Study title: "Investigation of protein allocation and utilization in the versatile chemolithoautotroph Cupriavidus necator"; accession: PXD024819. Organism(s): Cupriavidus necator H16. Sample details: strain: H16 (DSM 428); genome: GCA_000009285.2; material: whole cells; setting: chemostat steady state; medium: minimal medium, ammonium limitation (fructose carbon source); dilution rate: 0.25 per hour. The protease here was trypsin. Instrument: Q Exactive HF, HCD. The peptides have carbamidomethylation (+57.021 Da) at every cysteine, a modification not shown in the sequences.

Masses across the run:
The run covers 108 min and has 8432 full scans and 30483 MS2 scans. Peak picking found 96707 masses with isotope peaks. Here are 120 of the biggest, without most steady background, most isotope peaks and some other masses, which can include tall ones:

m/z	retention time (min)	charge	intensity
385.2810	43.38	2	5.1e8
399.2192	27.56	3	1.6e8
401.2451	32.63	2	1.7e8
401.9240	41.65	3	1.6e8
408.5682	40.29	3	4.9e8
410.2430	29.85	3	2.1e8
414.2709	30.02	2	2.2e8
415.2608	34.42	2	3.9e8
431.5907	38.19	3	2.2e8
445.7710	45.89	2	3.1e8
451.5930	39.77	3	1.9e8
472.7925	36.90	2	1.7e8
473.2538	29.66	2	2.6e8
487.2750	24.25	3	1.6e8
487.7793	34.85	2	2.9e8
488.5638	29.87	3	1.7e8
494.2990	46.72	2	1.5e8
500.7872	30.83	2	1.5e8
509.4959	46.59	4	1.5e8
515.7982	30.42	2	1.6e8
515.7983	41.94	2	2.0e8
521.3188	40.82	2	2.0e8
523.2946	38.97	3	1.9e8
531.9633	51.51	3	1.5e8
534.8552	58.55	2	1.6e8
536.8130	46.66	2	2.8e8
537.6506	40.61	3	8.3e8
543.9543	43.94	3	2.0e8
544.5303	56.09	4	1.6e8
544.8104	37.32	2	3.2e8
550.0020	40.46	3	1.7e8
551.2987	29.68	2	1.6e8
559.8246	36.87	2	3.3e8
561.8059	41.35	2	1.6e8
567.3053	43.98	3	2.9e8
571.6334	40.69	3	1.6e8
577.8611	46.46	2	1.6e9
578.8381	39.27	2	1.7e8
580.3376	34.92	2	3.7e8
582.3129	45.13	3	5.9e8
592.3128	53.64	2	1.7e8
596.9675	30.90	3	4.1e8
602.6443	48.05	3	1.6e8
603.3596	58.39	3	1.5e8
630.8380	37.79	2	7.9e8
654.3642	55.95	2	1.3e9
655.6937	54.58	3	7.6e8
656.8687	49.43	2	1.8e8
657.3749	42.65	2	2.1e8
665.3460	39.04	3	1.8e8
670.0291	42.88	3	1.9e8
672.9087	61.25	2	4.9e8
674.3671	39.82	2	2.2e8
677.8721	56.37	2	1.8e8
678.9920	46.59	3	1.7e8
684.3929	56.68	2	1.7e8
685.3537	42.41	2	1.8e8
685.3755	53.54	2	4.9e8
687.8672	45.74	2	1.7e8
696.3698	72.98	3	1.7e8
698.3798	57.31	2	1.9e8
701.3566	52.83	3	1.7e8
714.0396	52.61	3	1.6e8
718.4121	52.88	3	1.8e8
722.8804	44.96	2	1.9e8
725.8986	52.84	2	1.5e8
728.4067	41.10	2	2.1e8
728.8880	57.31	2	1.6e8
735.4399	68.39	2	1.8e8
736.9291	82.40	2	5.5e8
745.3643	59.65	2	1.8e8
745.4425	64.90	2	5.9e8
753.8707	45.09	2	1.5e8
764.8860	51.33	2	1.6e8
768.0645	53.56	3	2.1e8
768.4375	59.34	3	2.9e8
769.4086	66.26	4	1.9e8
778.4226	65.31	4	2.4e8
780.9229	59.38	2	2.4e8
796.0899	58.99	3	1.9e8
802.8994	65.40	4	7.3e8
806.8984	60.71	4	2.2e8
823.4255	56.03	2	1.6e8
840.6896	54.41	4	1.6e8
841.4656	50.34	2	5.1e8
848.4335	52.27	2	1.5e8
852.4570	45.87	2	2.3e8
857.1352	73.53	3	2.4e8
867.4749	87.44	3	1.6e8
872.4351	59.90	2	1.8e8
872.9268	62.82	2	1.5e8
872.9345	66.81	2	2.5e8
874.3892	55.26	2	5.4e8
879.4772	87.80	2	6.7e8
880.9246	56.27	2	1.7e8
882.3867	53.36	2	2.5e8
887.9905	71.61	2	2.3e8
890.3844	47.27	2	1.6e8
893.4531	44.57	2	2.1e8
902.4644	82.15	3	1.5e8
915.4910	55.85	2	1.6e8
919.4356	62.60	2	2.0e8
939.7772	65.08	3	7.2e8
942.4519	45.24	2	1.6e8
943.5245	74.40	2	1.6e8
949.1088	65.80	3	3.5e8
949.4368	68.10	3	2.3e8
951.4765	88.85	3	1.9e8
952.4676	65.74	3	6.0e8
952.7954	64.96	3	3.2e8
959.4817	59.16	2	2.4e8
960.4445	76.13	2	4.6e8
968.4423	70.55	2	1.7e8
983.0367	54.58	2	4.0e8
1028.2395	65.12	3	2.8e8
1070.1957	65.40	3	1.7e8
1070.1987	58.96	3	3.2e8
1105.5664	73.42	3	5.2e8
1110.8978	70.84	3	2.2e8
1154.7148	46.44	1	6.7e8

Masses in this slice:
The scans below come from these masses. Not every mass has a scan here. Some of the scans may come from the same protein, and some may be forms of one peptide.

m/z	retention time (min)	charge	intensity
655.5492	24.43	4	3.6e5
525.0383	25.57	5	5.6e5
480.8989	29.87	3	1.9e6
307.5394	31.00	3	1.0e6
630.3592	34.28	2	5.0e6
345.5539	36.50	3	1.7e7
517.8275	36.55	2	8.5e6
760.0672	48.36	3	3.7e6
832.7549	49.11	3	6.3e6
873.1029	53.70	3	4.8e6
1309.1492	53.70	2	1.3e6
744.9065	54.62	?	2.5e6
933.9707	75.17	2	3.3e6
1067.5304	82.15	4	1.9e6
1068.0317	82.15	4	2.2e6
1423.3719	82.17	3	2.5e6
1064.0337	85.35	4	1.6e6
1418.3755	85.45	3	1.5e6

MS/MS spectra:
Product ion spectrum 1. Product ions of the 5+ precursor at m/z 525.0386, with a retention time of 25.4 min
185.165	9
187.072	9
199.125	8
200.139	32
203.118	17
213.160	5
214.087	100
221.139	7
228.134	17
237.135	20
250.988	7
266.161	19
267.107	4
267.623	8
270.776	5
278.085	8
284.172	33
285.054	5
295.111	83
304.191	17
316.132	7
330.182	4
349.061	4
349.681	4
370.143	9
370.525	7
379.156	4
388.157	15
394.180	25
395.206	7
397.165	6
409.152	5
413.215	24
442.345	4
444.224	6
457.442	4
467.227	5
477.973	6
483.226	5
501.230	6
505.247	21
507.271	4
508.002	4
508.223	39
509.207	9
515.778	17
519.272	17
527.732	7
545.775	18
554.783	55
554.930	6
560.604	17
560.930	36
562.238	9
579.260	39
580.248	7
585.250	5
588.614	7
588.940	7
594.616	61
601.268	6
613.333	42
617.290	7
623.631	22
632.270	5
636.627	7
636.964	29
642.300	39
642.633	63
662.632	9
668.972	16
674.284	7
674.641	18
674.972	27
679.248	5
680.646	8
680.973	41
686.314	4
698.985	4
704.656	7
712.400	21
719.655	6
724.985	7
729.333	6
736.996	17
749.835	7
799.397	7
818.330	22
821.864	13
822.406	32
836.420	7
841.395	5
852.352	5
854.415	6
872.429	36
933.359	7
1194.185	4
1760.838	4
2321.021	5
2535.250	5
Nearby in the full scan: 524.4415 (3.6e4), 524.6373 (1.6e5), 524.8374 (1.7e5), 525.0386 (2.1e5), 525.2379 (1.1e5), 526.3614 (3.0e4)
Annotation: 284.172 [y(2)], 413.215 [y(3)], 613.333 [y(5)], 712.400 [y(6)], 872.429 [y(7)], 505.247 [y(8)++], 554.783 [y(9)++], 560.930 [y(14)+++], 594.616 [y(15)+++], 642.633 [y(17)+++], 680.973 [y(18)+++], 704.656 [y(19)+++], 295.111 [b(2)], 394.180 [b(3)], 508.223 [b(4)], 579.260 [b(5)], 266.161 [y(2)-H2O], 395.206 [y(3)-H2O], 854.415 [y(7)-H2O], 545.775 [y(9)-H2O++], 330.182 [b(3)-CH4SO], 444.224 [b(4)-CH4SO], 562.238 [b(5)-NH3], 632.270 [b(12)-H2O++], 187.072 [internal AD], 237.135 [internal VH], 267.107 [internal EH], 397.165 [internal VHC], 467.227 [internal SIEH]
Matches:
  FM[Oxidation]VNADGSTGERN[Deamidated]DVHCVSIEHK picked at isotope +2, uncertain, 50%
  FM[Oxidation]VN[Deamidated]ADGSTGERNDVHCVSIEHK picked at isotope +2, outside chance, 35%

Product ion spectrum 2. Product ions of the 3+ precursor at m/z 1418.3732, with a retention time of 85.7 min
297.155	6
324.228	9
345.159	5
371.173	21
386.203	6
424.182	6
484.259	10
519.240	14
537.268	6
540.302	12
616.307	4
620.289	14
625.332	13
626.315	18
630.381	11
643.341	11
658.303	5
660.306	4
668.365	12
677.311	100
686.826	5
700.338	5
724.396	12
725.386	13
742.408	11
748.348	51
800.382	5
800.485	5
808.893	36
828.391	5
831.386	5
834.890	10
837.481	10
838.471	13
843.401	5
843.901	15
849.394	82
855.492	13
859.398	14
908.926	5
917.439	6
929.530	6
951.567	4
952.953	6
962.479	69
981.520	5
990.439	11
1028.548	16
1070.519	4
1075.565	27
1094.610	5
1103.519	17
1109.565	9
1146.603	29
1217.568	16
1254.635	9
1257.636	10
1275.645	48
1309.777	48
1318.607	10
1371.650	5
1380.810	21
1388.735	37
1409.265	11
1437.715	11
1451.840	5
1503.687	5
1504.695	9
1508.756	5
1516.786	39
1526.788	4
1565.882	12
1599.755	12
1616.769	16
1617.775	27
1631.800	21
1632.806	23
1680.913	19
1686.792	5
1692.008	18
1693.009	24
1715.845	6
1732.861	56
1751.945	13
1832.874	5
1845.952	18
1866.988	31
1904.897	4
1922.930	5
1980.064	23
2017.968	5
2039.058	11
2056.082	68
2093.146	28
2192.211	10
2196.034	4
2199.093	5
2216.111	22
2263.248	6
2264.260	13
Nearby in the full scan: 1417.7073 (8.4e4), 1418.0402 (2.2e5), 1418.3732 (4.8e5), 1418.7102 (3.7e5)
Annotation: 519.240 [y(4)], 620.289 [y(5)], 677.311 [y(6)], 748.348 [y(7)], 849.394 [y(8)], 962.479 [y(9)], 1075.565 [y(10)], 1146.603 [y(11)], 1275.645 [y(12)], 1388.735 [y(13)], 1516.786 [y(15)], 1631.800 [y(16)], 1732.861 [y(17)], 1845.952 [y(18)], 2056.082 [y(20)], 1028.548 [y(20)++], 2216.111 [y(21)], 616.307 [b(6)], 859.398 [b(8)], 990.439 [b(9)], 1103.519 [b(10)], 1217.568 [b(11)], 1318.607 [b(12)], 1503.687 [b(14)], 1616.769 [b(15)], 386.203 [y(3)-H2O], 831.386 [y(8)-H2O], 1257.636 [y(12)-H2O], 1715.845 [y(17)-NH3], 2039.058 [y(20)-NH3], 2199.093 [y(21)-NH3], 1508.756 [y(29)-NH3++], 1371.650 [b(13)-H2O], 1599.755 [b(15)-NH3], 1686.792 [b(16)-NH3], 1832.874 [b(17)-H2O], 1904.897 [b(18)-NH3], 2017.968 [b(19)-NH3], 324.228 [internal PLL], 345.159 [internal ALC], 371.173 [internal LCP], 484.259 [internal LCPL], 540.302 [internal PLLTD], 1504.695 [b(14) 13C], 1617.775 [b(15) 13C], 1632.806 [y(16) 13C]
Matches:
  LVATACNEMLNTANLSFALCPLLTDGAIEALLTAGTDEQK picked at isotope +3, probable, 95%

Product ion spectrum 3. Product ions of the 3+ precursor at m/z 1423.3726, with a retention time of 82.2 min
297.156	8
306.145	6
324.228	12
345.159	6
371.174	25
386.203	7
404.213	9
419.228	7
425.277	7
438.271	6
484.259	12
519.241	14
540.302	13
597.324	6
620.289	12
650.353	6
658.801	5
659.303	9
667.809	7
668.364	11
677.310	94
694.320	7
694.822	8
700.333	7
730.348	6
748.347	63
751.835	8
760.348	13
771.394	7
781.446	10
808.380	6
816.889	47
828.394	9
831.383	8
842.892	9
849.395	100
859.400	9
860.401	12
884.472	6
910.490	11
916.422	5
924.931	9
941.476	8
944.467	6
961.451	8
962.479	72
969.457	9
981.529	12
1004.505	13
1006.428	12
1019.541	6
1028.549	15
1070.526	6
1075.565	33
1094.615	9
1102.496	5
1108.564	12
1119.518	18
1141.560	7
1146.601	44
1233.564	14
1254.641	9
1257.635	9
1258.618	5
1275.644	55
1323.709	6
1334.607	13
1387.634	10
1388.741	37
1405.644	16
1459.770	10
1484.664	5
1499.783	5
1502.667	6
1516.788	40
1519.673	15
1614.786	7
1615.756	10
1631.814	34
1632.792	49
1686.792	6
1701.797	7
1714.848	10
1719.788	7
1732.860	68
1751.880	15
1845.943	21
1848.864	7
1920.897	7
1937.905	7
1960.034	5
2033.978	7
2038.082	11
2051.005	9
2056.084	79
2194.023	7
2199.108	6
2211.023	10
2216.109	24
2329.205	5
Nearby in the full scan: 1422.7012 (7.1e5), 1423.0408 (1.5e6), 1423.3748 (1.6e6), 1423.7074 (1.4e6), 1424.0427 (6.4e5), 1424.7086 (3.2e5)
Annotation: 404.213 [y(3)], 519.241 [y(4)], 620.289 [y(5)], 677.310 [y(6)], 748.347 [y(7)], 849.395 [y(8)], 962.479 [y(9)], 1075.565 [y(10)], 1146.601 [y(11)], 1275.644 [y(12)], 1388.741 [y(13)], 1459.770 [y(14)], 1516.788 [y(15)], 1631.814 [y(16)], 1732.860 [y(17)], 1845.943 [y(18)], 2056.084 [y(20)], 1028.549 [y(20)++], 2216.109 [y(21)], 1108.564 [y(21)++], 2329.205 [y(22)], 730.348 [b(7)], 859.400 [b(8)], 1006.428 [b(9)], 1119.518 [b(10)], 1233.564 [b(11)], 1334.607 [b(12)], 1405.644 [b(13)], 1719.788 [b(16)], 1937.905 [b(18)], 2051.005 [b(19)], 2211.023 [b(20)], 386.203 [y(3)-H2O], 659.303 [y(6)-H2O], 831.383 [y(8)-H2O], 944.467 [y(9)-H2O], 1257.635 [y(12)-H2O], 1258.618 [y(12)-NH3], 1714.848 [y(17)-H2O], 2038.082 [y(20)-H2O], 1019.541 [y(20)-H2O++], 438.271 [b(5)-H2O], 1102.496 [b(10)-NH3], 1387.634 [b(13)-H2O], 1502.667 [b(14)-NH3], 1615.756 [b(15)-NH3], 1701.797 [b(16)-H2O], 1848.864 [b(17)-H2O], 1920.897 [b(18)-NH3], 2033.978 [b(19)-NH3], 306.145 [internal SFA], 324.228 [internal PLL], 345.159 [internal ALC], 371.174 [internal LCP], 419.228 [internal LSFA], 425.277 [internal PLLT], 484.259 [internal LCPL], 540.302 [internal PLLTD], 597.324 [internal PLLTDG], 860.401 [b(8) 13C]
Matches:
  LVATACNEM[Oxidation]LNTANLSFALCPLLTDGAIEALLTAGTDEQK picked at isotope +2, secure, 99%

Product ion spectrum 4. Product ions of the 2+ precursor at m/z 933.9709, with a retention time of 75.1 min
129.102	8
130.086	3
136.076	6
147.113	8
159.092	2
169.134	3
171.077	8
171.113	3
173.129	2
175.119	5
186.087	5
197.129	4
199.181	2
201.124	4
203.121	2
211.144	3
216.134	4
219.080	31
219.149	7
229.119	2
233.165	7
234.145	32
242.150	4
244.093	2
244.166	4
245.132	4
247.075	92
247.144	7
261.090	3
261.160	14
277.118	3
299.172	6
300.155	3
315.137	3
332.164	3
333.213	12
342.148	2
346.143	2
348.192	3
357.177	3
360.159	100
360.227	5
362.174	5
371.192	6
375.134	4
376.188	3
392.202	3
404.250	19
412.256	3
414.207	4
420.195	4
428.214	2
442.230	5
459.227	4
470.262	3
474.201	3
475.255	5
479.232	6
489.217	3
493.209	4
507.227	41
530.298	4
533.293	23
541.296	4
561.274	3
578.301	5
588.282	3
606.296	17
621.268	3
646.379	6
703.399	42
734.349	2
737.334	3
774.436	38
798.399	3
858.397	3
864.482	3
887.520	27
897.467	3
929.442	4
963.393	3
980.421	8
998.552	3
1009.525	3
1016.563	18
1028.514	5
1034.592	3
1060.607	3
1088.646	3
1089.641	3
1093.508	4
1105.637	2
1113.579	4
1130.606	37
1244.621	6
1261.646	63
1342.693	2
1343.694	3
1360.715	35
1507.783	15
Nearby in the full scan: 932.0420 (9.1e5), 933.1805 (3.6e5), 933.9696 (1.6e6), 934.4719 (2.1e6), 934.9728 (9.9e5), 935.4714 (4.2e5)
Annotation: 147.113 [y(1)], 234.145 [y(2)], 333.213 [y(3)], 404.250 [y(4)], 533.293 [y(5)], 646.379 [y(6)], 703.399 [y(7)], 774.436 [y(8)], 887.520 [y(9)], 1016.563 [y(10)], 1130.606 [y(11)], 1261.646 [y(12)], 1360.715 [y(13)], 1507.783 [y(14)], 247.075 [b(2)], 360.159 [b(3)], 507.227 [b(4)], 606.296 [b(5)], 737.334 [b(6)], 980.421 [b(8)], 1093.508 [b(9)], 129.102 [y(1)-H2O], 130.086 [y(1)-NH3], 216.134 [y(2)-H2O], 998.552 [y(10)-H2O], 1113.579 [y(11)-NH3], 1244.621 [y(12)-NH3], 1342.693 [y(13)-H2O], 1343.694 [y(13)-NH3], 342.148 [b(3)-H2O], 489.217 [b(4)-H2O], 588.282 [b(5)-H2O], 963.393 [b(8)-NH3], 219.080 [a(2)], 332.164 [a(3)], 479.232 [a(4)], 578.301 [a(5)], 171.113 [internal GL], 219.149 [internal FV-CO], 233.165 [internal LF-CO], 242.150 [internal LAG], 244.093 [internal NE], 245.132 [internal ML], 247.144 [internal FV], 261.160 [internal LF], 300.155 [internal GLE], 357.177 [internal NEL], 360.227 [internal LFV], 371.192 [internal ELAG], 375.134 [internal MNE], 392.202 [internal MLF], 428.214 [internal NELA], 474.201 [internal VMNE]
Matches:
  DMLFVMNELAGLEAVSK, secure, 99%

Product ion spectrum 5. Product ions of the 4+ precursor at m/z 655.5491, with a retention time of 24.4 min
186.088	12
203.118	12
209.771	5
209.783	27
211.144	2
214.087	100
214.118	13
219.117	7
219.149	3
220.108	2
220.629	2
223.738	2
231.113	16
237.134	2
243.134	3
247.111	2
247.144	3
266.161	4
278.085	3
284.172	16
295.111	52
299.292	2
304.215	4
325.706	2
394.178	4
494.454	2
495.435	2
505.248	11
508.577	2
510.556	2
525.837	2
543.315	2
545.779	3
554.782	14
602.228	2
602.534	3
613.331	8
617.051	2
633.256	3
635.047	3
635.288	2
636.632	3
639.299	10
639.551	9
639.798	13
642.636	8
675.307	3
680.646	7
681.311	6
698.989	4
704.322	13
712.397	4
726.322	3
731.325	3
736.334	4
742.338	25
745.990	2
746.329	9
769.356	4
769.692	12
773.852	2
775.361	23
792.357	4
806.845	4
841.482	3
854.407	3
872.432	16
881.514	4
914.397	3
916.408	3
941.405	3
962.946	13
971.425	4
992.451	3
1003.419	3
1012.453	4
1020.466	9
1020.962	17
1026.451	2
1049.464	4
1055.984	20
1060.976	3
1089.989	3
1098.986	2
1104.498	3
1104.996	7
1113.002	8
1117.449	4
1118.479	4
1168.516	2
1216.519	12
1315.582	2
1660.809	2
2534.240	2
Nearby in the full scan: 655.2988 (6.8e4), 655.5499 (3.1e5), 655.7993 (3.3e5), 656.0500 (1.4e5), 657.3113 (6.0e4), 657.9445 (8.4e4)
Annotation: 284.172 [y(2)], 613.331 [y(5)], 712.397 [y(6)], 872.432 [y(7)], 505.248 [y(8)++], 554.782 [y(9)++], 962.946 [y(17)++], 1020.466 [y(18)++], 680.646 [y(18)+++], 1055.984 [y(19)++], 704.322 [y(19)+++], 1113.002 [y(20)++], 742.338 [y(20)+++], 775.361 [y(21)+++], 295.111 [b(2)], 394.178 [b(3)], 266.161 [y(2)-H2O], 545.779 [y(9)-H2O++], 1104.498 [y(20)-NH3++], 231.113 [b(2)-CH4SO], 639.299 [prec-CH4SO++++], 639.551 [prec-CH4SO++++ 13C], 639.798 [prec-CH4SO++++ 13C2], 1020.962 [y(18)++ 13C], 1104.996 [y(20)-NH3++ 13C]
Matches:
  FM[Oxidation]VNADGSTGERNDVHCVSIEHK picked at isotope +1, secure, 99%

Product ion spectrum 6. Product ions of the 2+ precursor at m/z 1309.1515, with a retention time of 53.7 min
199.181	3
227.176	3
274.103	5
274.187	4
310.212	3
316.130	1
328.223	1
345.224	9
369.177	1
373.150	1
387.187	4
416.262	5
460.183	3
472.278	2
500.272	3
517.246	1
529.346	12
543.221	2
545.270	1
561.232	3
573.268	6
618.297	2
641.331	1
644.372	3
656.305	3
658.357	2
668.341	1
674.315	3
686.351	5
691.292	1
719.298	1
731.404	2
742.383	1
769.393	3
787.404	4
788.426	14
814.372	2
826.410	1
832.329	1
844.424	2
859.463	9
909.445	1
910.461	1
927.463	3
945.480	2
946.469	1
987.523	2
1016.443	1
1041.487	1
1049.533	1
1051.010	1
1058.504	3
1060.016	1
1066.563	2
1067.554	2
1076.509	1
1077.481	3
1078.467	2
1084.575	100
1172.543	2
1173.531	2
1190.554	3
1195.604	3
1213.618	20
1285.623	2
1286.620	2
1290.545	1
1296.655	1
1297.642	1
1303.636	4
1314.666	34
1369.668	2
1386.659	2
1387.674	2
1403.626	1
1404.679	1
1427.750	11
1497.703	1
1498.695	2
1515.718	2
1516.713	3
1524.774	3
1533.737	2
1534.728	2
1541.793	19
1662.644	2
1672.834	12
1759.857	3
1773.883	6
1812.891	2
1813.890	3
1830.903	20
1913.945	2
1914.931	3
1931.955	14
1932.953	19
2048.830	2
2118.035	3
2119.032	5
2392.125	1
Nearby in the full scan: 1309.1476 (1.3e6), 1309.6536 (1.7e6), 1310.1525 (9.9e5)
Annotation: 274.187 [y(2)], 345.224 [y(3)], 416.262 [y(4)], 529.346 [y(5)], 644.372 [y(6)], 731.404 [y(7)], 788.426 [y(8)], 859.463 [y(9)], 987.523 [y(10)], 1084.575 [y(11)], 1213.618 [y(12)], 1314.666 [y(13)], 1427.750 [y(14)], 1541.793 [y(15)], 1672.834 [y(16)], 1773.883 [y(17)], 1830.903 [y(18)], 1931.955 [y(19)], 2118.035 [y(20)], 227.176 [b(2)], 500.272 [b(5)], 686.351 [b(6)], 787.404 [b(7)], 844.424 [b(8)], 1076.509 [b(10)], 1190.554 [b(11)], 1303.636 [b(12)], 1404.679 [b(13)], 1533.737 [b(14)], 1066.563 [y(11)-H2O], 1067.554 [y(11)-NH3], 1195.604 [y(12)-H2O], 1296.655 [y(13)-H2O], 1297.642 [y(13)-NH3], 1524.774 [y(15)-NH3], 1812.891 [y(18)-H2O], 1813.890 [y(18)-NH3], 1913.945 [y(19)-H2O], 1914.931 [y(19)-NH3], 1051.010 [y(20)-NH3++], 668.341 [b(6)-H2O], 769.393 [b(7)-H2O], 826.410 [b(8)-H2O], 927.463 [b(9)-H2O], 1058.504 [b(10)-H2O], 1172.543 [b(11)-H2O], 1173.531 [b(11)-NH3], 1285.623 [b(12)-H2O], 1286.620 [b(12)-NH3], 1515.718 [b(14)-H2O], 1516.713 [b(14)-NH3], 199.181 [a(2)], 472.278 [a(5)], 658.357 [a(6)], 274.103 [internal SGE], 316.130 [internal EW], 373.150 [internal GEW], 387.187 [internal ISGE], 460.183 [internal SGEW], 1534.728 [b(14) 13C], 1932.953 [y(19) 13C], 2119.032 [y(20) 13C]
Matches:
  LISGEWTGTMNLTEPQAGSDLAAVR, secure, 99%

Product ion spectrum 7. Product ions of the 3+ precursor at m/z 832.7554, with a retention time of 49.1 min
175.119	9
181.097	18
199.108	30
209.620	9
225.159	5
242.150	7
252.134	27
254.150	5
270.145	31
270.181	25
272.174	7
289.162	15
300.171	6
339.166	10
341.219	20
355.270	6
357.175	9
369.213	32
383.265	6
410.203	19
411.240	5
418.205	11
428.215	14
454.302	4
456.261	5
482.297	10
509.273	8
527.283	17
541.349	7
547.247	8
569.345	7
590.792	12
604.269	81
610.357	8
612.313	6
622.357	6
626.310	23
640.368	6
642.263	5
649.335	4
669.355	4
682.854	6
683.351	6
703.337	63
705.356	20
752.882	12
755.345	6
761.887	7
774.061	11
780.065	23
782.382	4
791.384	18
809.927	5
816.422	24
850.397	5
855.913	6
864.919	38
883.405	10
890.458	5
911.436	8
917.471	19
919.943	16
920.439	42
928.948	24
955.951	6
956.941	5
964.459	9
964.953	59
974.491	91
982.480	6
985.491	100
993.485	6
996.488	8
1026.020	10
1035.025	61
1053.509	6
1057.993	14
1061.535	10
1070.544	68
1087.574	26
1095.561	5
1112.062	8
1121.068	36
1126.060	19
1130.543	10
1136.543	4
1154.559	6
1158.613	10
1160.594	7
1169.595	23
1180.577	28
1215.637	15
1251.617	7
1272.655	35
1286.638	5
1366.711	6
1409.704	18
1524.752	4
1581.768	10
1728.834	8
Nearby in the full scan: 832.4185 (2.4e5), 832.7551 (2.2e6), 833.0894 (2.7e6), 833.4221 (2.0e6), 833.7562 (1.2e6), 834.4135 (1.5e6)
Annotation: 175.119 [y(1)], 289.162 [y(2)], 418.205 [y(3)], 547.247 [y(4)], 604.269 [y(5)], 703.337 [y(6)], 816.422 [y(7)], 917.471 [y(8)], 974.491 [y(9)], 1087.574 [y(10)], 1158.613 [y(11)], 1215.637 [y(12)], 1272.655 [y(13)], 1524.752 [y(15)], 1581.768 [y(16)], 791.384 [y(16)++], 1728.834 [y(17)], 864.919 [y(17)++], 928.948 [y(18)++], 985.491 [y(19)++], 1035.025 [y(20)++], 1070.544 [y(21)++], 1121.068 [y(22)++], 1169.595 [y(23)++], 780.065 [y(23)+++], 357.175 [b(4)], 428.215 [b(5)], 527.283 [b(6)], 640.368 [b(7)], 761.887 [b(16)++], 782.382 [y(16)-H2O++], 855.913 [y(17)-H2O++], 919.943 [y(18)-H2O++], 920.439 [y(18)-NH3++], 1026.020 [y(20)-H2O++], 1061.535 [y(21)-H2O++], 1112.062 [y(22)-H2O++], 1160.594 [y(23)-H2O++], 339.166 [b(4)-H2O], 410.203 [b(5)-H2O], 509.273 [b(6)-H2O], 622.357 [b(7)-H2O], 752.882 [b(16)-H2O++], 181.097 [internal PT-H2O], 199.108 [internal PT], 242.150 [internal LQ], 252.134 [internal PTA-H2O], 270.145 [internal PTA], 270.181 [internal LVG], 341.219 [internal VLQ], 369.213 [internal PTAV], 482.297 [internal PTAVL], 610.357 [internal PTAVLQ]
Matches:
  ASPTAVLQFGDHGGAIGTLVGEENR, secure, 99%

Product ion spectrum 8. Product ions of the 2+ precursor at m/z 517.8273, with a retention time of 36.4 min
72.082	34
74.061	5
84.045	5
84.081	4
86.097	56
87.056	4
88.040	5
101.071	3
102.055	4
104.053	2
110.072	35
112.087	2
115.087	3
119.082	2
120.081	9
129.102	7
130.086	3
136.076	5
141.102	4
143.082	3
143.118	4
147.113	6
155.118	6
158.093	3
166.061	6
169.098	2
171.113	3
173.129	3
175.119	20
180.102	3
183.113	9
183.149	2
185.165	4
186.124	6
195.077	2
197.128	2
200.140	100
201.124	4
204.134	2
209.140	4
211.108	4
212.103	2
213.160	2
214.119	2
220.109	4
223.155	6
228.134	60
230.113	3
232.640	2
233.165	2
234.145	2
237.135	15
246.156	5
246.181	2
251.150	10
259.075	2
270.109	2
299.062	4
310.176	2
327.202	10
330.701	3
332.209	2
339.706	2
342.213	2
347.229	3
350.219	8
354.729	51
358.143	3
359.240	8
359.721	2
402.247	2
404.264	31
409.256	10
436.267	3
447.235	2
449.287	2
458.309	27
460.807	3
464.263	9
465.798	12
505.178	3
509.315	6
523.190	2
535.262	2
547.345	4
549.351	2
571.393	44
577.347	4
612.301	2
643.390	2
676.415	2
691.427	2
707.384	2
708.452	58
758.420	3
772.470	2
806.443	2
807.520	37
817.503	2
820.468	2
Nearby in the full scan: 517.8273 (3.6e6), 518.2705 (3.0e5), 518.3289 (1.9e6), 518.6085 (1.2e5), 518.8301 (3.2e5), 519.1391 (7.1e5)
Annotation: 175.119 [y(1)], 246.156 [y(2)], 359.240 [y(3)], 458.309 [y(4)], 571.393 [y(5)], 708.452 [y(6)], 354.729 [y(6)++], 807.520 [y(7)], 404.264 [y(7)++], 460.807 [y(8)++], 228.134 [b(2)], 327.202 [b(3)], 464.263 [b(4)], 577.347 [b(5)], 676.415 [b(6)], 158.093 [y(1)-NH3], 342.213 [y(3)-NH3], 691.427 [y(6)-NH3], 211.108 [b(2)-NH3], 310.176 [b(3)-NH3], 447.235 [b(4)-NH3], 772.470 [b(7)-NH3], 87.056 [a(1)], 200.140 [a(2)], 436.267 [a(4)], 549.351 [a(5)], 509.315 [prec-NH3++], 185.165 [internal IV-CO], 209.140 [internal VH-CO], 213.160 [internal IV], 223.155 [internal HL-CO], 237.135 [internal VH], 251.150 [internal HL], 350.219 [internal IVH], 449.287 [internal VHLV], 72.082 [immonium V], 86.097 [immonium L/I], 110.072 [immonium H], 112.087 [immonium R-NH3]
Matches:
  NIVHLVLAR, secure, 99%

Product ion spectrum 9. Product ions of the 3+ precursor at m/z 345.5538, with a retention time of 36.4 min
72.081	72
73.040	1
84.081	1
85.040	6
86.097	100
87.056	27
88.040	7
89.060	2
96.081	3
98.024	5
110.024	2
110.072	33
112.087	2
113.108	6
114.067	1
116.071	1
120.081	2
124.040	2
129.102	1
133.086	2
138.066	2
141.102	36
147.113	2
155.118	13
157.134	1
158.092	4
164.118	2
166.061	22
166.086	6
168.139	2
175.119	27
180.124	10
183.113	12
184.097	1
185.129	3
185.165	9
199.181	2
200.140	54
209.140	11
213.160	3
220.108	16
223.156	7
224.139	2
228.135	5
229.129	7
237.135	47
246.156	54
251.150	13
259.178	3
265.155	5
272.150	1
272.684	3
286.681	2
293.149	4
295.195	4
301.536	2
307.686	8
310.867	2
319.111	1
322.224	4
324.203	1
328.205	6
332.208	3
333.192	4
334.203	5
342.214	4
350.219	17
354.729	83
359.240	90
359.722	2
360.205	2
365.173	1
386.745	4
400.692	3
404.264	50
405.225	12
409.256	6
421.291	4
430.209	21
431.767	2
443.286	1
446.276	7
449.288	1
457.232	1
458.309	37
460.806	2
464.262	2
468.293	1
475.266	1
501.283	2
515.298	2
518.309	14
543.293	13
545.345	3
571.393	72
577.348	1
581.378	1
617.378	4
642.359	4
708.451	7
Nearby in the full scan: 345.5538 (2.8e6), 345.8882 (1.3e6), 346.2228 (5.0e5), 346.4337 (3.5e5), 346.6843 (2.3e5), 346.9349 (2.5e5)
The same neutral mass as scan 8, at another charge and at about the same time. Recurring here: that scan's y(2), y(3), y(4), y(5), y(6), y(6)++, y(7)++ and y(8)++.
Annotation: 175.119 [y(1)], 246.156 [y(2)], 359.240 [y(3)], 180.124 [y(3)++], 458.309 [y(4)], 571.393 [y(5)], 708.451 [y(6)], 354.729 [y(6)++], 404.264 [y(7)++], 460.806 [y(8)++], 228.135 [b(2)], 464.262 [b(4)], 577.348 [b(5)], 158.092 [y(1)-NH3], 229.129 [y(2)-NH3], 342.214 [y(3)-NH3], 87.056 [a(1)], 200.140 [a(2)], 157.134 [internal LA-CO], 185.129 [internal LA], 185.165 [internal IV-CO], 209.140 [internal VH-CO], 213.160 [internal IV], 223.156 [internal HL-CO], 237.135 [internal VH], 251.150 [internal HL], 350.219 [internal IVH], 449.288 [internal VHLV], 72.081 [immonium V], 86.097 [immonium L/I], 110.072 [immonium H], 112.087 [immonium R-NH3]
Matches:
  NIVHLVLAR, secure, 99%

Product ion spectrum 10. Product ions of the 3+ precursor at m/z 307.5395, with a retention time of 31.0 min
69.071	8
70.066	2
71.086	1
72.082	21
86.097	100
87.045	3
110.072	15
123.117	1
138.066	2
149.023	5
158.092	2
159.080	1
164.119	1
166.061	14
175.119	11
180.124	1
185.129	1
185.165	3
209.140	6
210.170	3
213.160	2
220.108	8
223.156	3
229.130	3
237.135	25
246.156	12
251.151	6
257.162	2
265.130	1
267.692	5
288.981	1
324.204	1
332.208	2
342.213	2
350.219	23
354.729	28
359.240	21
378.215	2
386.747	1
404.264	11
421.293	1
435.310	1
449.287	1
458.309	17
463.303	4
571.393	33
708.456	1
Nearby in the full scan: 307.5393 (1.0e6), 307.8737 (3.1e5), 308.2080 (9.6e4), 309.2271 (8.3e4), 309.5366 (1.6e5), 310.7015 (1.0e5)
Relative to scan 9, this peptide measures about 114.04 Da lighter. Recurring here: that scan's y(2), y(3), y(3)++, y(4), y(5), y(6), y(6)++ and y(7)++. Shifted by that mass: that scan's b(4) to 350.219 (b(3) here), b(5) to 463.303 (b(4) here).
Annotation: 175.119 [y(1)], 246.156 [y(2)], 359.240 [y(3)], 180.124 [y(3)++], 458.309 [y(4)], 571.393 [y(5)], 708.456 [y(6)], 354.729 [y(6)++], 404.264 [y(7)++], 213.160 [b(2)], 350.219 [b(3)], 463.303 [b(4)], 158.092 [y(1)-NH3], 229.130 [y(2)-NH3], 342.213 [y(3)-NH3], 332.208 [b(3)-H2O], 185.165 [a(2)], 435.310 [a(4)], 185.129 [internal LA], 209.140 [internal VH-CO], 223.156 [internal HL-CO], 237.135 [internal VH], 251.151 [internal HL], 449.287 [internal VHLV], 72.082 [immonium V], 86.097 [immonium L/I], 110.072 [immonium H]
Matches:
  IVHLVLAR, secure, 99%

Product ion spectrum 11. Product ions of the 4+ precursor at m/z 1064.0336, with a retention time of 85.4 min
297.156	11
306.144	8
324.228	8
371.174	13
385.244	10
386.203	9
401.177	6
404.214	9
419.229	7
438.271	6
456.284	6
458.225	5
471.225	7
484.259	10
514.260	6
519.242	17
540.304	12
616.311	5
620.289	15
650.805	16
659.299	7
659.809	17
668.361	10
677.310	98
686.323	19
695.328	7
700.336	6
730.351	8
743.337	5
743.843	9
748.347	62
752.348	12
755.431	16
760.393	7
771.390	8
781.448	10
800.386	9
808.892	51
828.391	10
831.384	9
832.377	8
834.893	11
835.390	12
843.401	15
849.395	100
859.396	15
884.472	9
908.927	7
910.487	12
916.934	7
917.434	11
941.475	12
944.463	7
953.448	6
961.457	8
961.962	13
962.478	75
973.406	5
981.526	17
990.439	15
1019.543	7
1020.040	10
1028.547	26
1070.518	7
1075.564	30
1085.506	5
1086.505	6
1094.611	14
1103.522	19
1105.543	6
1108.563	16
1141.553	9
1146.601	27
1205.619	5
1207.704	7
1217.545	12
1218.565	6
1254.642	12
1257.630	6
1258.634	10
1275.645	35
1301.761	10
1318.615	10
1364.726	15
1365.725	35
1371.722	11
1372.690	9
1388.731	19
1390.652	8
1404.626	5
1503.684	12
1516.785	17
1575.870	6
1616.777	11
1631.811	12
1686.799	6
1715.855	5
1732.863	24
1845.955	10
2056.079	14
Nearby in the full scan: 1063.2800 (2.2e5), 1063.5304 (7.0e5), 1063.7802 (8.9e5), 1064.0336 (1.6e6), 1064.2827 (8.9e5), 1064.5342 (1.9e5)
Annotation: 404.214 [y(3)], 519.242 [y(4)], 620.289 [y(5)], 677.310 [y(6)], 748.347 [y(7)], 849.395 [y(8)], 962.478 [y(9)], 1075.564 [y(10)], 1146.601 [y(11)], 1275.645 [y(12)], 1388.731 [y(13)], 1516.785 [y(15)], 1631.811 [y(16)], 1732.863 [y(17)], 1845.955 [y(18)], 2056.079 [y(20)], 1028.547 [y(20)++], 1108.563 [y(21)++], 385.244 [b(4)], 456.284 [b(5)], 616.311 [b(6)], 730.351 [b(7)], 859.396 [b(8)], 990.439 [b(9)], 1103.522 [b(10)], 1318.615 [b(12)], 1503.684 [b(14)], 1616.777 [b(15)], 386.203 [y(3)-H2O], 659.299 [y(6)-H2O], 831.384 [y(8)-H2O], 944.463 [y(9)-H2O], 1257.630 [y(12)-H2O], 1019.543 [y(20)-H2O++], 1020.040 [y(20)-NH3++], 438.271 [b(5)-H2O], 973.406 [b(9)-NH3], 1085.506 [b(10)-H2O], 1086.505 [b(10)-NH3], 306.144 [internal SFA], 324.228 [internal PLL], 371.174 [internal LCP], 401.177 [internal NTAN], 419.229 [internal LSFA], 484.259 [internal LCPL], 540.304 [internal PLLTD], 1258.634 [y(12)-H2O 13C]
Matches:
  LVATACNEMLNTANLSFALCPLLTDGAIEALLTAGTDEQK picked at isotope +3, secure, 99%

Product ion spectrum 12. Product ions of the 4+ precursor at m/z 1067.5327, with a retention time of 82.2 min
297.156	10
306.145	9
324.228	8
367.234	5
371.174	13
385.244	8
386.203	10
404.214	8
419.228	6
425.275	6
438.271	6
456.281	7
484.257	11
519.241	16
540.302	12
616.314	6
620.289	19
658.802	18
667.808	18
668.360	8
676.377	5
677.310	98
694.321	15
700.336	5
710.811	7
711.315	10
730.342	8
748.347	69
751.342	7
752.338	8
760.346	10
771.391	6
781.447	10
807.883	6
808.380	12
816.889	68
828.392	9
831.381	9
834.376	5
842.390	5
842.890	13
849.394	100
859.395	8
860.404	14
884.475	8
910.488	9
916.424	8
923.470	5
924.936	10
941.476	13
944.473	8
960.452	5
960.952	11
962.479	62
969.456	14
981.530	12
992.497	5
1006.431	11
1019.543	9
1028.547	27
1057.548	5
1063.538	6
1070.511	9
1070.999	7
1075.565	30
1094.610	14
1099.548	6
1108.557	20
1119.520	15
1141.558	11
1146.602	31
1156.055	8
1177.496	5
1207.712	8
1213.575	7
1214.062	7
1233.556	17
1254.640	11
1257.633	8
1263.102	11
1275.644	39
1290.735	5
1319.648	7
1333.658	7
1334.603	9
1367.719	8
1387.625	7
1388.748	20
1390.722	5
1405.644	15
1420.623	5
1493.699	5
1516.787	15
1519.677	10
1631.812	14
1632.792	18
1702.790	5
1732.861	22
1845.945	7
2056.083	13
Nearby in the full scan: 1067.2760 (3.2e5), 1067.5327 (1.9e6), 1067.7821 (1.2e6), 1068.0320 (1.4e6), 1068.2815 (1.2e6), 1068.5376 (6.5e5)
Annotation: 404.214 [y(3)], 519.241 [y(4)], 620.289 [y(5)], 677.310 [y(6)], 748.347 [y(7)], 849.394 [y(8)], 962.479 [y(9)], 1075.565 [y(10)], 1146.602 [y(11)], 1275.644 [y(12)], 1516.787 [y(15)], 1631.812 [y(16)], 1732.861 [y(17)], 1845.945 [y(18)], 923.470 [y(18)++], 2056.083 [y(20)], 1028.547 [y(20)++], 1108.557 [y(21)++], 385.244 [b(4)], 456.281 [b(5)], 616.314 [b(6)], 859.395 [b(8)], 1006.431 [b(9)], 1119.520 [b(10)], 1233.556 [b(11)], 1334.603 [b(12)], 1405.644 [b(13)], 1519.677 [b(14)], 386.203 [y(3)-H2O], 831.381 [y(8)-H2O], 944.473 [y(9)-H2O], 1057.548 [y(10)-H2O], 1257.633 [y(12)-H2O], 1019.543 [y(20)-H2O++], 1099.548 [y(21)-H2O++], 367.234 [b(4)-H2O], 438.271 [b(5)-H2O], 1387.625 [b(13)-H2O], 1702.790 [b(16)-NH3], 306.145 [internal SFA], 324.228 [internal PLL], 371.174 [internal LCP], 419.228 [internal LSFA], 425.275 [internal PLLT], 484.257 [internal LCPL], 540.302 [internal PLLTD], 860.404 [b(8) 13C]
Matches:
  LVATACNEM[Oxidation]LNTANLSFALCPLLTDGAIEALLTAGTDEQK picked at isotope +1, secure, 99%

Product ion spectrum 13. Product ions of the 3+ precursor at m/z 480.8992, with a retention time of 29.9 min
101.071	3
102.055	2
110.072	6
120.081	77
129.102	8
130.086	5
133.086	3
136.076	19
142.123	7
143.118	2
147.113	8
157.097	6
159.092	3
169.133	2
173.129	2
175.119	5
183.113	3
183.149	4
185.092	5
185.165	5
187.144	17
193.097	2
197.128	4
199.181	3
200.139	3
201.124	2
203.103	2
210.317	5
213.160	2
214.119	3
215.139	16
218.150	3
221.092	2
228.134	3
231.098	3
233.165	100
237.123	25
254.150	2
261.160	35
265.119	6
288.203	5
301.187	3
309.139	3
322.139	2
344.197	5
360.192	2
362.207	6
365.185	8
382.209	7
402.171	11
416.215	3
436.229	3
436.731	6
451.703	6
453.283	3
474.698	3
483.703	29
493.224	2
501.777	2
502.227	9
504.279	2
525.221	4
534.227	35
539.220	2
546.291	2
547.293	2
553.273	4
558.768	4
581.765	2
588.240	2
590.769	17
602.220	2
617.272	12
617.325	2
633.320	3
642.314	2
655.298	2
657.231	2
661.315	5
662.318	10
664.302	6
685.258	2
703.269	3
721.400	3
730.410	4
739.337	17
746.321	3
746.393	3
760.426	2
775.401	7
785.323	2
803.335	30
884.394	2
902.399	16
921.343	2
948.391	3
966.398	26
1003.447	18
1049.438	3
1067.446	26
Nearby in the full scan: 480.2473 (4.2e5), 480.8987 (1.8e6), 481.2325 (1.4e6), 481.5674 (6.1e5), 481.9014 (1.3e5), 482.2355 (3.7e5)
Annotation: 147.113 [y(1)], 218.150 [y(2)], 365.185 [y(3)], 617.272 [y(5)], 309.139 [y(5)++], 746.321 [y(6)], 803.335 [y(7)], 402.171 [y(7)++], 966.398 [y(8)], 483.703 [y(8)++], 1067.446 [y(9)], 534.227 [y(9)++], 590.769 [y(10)++], 664.302 [y(11)++], 261.160 [b(2)], 129.102 [y(1)-H2O], 130.086 [y(1)-NH3], 200.139 [y(2)-H2O], 201.124 [y(2)-NH3], 301.187 [y(3)-CH4SO], 416.215 [y(4)-CH4SO], 553.273 [y(5)-CH4SO], 739.337 [y(7)-CH4SO], 785.323 [y(7)-H2O], 902.399 [y(8)-CH4SO], 948.391 [y(8)-H2O], 451.703 [y(8)-CH4SO++], 474.698 [y(8)-H2O++], 1003.447 [y(9)-CH4SO], 1049.438 [y(9)-H2O], 502.227 [y(9)-CH4SO++], 525.221 [y(9)-H2O++], 558.768 [y(10)-CH4SO++], 581.765 [y(10)-H2O++], 655.298 [y(11)-H2O++], 233.165 [a(2)], 187.144 [internal IT-CO], 193.097 [internal YG-CO], 197.128 [internal IT-H2O], 215.139 [internal IT], 221.092 [internal YG], 237.123 [internal TY-CO], 265.119 [internal TY], 322.139 [internal TYG], 344.197 [internal FIT-H2O], 362.207 [internal FIT], 102.055 [immonium E], 110.072 [immonium H], 120.081 [immonium F], 136.076 [immonium Y]
Matches:
  IFITYGEHDM[Oxidation]AK, secure, 99%

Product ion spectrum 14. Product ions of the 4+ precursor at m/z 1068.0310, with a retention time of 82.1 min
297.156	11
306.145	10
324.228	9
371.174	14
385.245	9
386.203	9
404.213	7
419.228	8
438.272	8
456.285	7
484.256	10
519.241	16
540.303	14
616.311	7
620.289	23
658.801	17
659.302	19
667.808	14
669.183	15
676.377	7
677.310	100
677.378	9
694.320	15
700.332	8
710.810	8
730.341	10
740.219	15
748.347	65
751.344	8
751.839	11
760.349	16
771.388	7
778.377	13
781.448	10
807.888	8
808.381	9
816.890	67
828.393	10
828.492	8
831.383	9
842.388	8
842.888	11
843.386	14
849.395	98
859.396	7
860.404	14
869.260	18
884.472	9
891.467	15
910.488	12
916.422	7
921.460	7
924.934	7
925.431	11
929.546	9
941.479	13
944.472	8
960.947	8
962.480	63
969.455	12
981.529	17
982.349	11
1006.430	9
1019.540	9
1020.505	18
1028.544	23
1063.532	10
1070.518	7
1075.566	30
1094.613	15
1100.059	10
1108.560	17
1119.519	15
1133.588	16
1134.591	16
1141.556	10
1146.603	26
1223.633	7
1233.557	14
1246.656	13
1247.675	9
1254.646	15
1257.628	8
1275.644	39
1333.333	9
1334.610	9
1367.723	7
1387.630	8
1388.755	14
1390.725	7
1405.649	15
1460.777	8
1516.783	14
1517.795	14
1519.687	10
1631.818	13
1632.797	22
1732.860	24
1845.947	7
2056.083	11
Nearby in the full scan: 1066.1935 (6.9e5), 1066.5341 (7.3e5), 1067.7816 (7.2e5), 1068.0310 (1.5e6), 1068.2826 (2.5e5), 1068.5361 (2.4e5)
Annotation: 404.213 [y(3)], 519.241 [y(4)], 620.289 [y(5)], 677.310 [y(6)], 748.347 [y(7)], 849.395 [y(8)], 962.480 [y(9)], 1075.566 [y(10)], 1146.603 [y(11)], 1275.644 [y(12)], 1516.783 [y(15)], 1631.818 [y(16)], 1732.860 [y(17)], 1845.947 [y(18)], 2056.083 [y(20)], 1028.544 [y(20)++], 1108.560 [y(21)++], 385.245 [b(4)], 456.285 [b(5)], 616.311 [b(6)], 859.396 [b(8)], 1006.430 [b(9)], 1119.519 [b(10)], 1233.557 [b(11)], 1334.610 [b(12)], 1405.649 [b(13)], 1519.687 [b(14)], 386.203 [y(3)-H2O], 659.302 [y(6)-H2O], 831.383 [y(8)-H2O], 944.472 [y(9)-H2O], 1257.628 [y(12)-H2O], 1019.540 [y(20)-H2O++], 438.272 [b(5)-H2O], 1387.630 [b(13)-H2O], 306.145 [internal SFA], 324.228 [internal PLL], 371.174 [internal LCP], 419.228 [internal LSFA], 484.256 [internal LCPL], 540.303 [internal PLLTD], 860.404 [b(8) 13C], 1517.795 [y(15) 13C]
Matches:
  LVATACNEM[Oxidation]LNTANLSFALCPLLTDGAIEALLTAGTDEQK picked at isotope +3, secure, 99%

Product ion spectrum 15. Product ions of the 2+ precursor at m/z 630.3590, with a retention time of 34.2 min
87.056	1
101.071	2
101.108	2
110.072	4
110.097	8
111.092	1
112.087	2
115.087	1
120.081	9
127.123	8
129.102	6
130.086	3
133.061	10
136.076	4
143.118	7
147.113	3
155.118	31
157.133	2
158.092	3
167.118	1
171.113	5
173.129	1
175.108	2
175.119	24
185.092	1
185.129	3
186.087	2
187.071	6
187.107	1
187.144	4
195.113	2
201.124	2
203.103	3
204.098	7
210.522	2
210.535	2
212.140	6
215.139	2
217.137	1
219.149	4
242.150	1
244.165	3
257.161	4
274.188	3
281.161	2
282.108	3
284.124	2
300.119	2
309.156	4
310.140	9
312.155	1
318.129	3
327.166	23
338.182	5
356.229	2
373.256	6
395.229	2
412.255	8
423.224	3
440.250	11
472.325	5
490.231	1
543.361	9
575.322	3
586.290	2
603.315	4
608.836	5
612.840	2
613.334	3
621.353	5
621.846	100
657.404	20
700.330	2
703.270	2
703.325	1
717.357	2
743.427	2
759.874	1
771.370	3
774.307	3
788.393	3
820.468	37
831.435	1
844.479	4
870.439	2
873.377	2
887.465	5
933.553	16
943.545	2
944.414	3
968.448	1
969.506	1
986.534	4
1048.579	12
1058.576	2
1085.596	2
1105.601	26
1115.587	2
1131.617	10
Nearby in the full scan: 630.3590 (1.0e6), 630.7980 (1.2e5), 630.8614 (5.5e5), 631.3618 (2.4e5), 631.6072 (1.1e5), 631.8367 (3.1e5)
Annotation: -
Matches: no reliable match

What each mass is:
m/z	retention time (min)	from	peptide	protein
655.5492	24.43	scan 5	FM[Oxidation]VNADGSTGERNDVHCVSIEHK picked at isotope +1	3-methylmercaptopropionyl-CoA dehydrogenase (Q0KDF8)
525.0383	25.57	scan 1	FM[Oxidation]VNADGSTGERN[Deamidated]DVHCVSIEHK picked at isotope +2 (uncertain)	3-methylmercaptopropionyl-CoA dehydrogenase (Q0KDF8)
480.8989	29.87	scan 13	IFITYGEHDM[Oxidation]AK	3-methylmercaptopropionyl-CoA dehydrogenase (Q0KDF8)
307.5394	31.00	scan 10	IVHLVLAR	3-methylmercaptopropionyl-CoA dehydrogenase (Q0KDF8)
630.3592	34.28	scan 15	not assigned	-
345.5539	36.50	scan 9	NIVHLVLAR	3-methylmercaptopropionyl-CoA dehydrogenase (Q0KDF8)
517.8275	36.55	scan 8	NIVHLVLAR	3-methylmercaptopropionyl-CoA dehydrogenase (Q0KDF8)
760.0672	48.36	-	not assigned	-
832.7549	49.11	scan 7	ASPTAVLQFGDHGGAIGTLVGEENR	3-methylmercaptopropionyl-CoA dehydrogenase (Q0KDF8)
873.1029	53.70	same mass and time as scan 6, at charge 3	LISGEWTGTMNLTEPQAGSDLAAVR	3-methylmercaptopropionyl-CoA dehydrogenase (Q0KDF8)
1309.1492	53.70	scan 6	LISGEWTGTMNLTEPQAGSDLAAVR	3-methylmercaptopropionyl-CoA dehydrogenase (Q0KDF8)
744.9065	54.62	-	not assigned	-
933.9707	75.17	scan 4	DMLFVMNELAGLEAVSK	3-methylmercaptopropionyl-CoA dehydrogenase (Q0KDF8)
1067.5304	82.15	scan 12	LVATACNEM[Oxidation]LNTANLSFALCPLLTDGAIEALLTAGTDEQK picked at isotope +1	3-methylmercaptopropionyl-CoA dehydrogenase (Q0KDF8)
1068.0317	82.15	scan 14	LVATACNEM[Oxidation]LNTANLSFALCPLLTDGAIEALLTAGTDEQK picked at isotope +3	3-methylmercaptopropionyl-CoA dehydrogenase (Q0KDF8)
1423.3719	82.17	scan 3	LVATACNEM[Oxidation]LNTANLSFALCPLLTDGAIEALLTAGTDEQK picked at isotope +2	3-methylmercaptopropionyl-CoA dehydrogenase (Q0KDF8)
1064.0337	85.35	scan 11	LVATACNEMLNTANLSFALCPLLTDGAIEALLTAGTDEQK picked at isotope +3	3-methylmercaptopropionyl-CoA dehydrogenase (Q0KDF8)
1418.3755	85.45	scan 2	LVATACNEMLNTANLSFALCPLLTDGAIEALLTAGTDEQK picked at isotope +3	3-methylmercaptopropionyl-CoA dehydrogenase (Q0KDF8)

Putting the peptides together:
- Scans 1, 2, 3, 4, 5, 6, 7, 8, 9, 10, 11, 12, 13 and 14: 8 peptides of 3-methylmercaptopropionyl-CoA dehydrogenase (H16_A0816, Q0KDF8). These scans cover residues 9-25, 106-145, 152-176, 194-214, 233-255 and 260-284 of its 594 residues.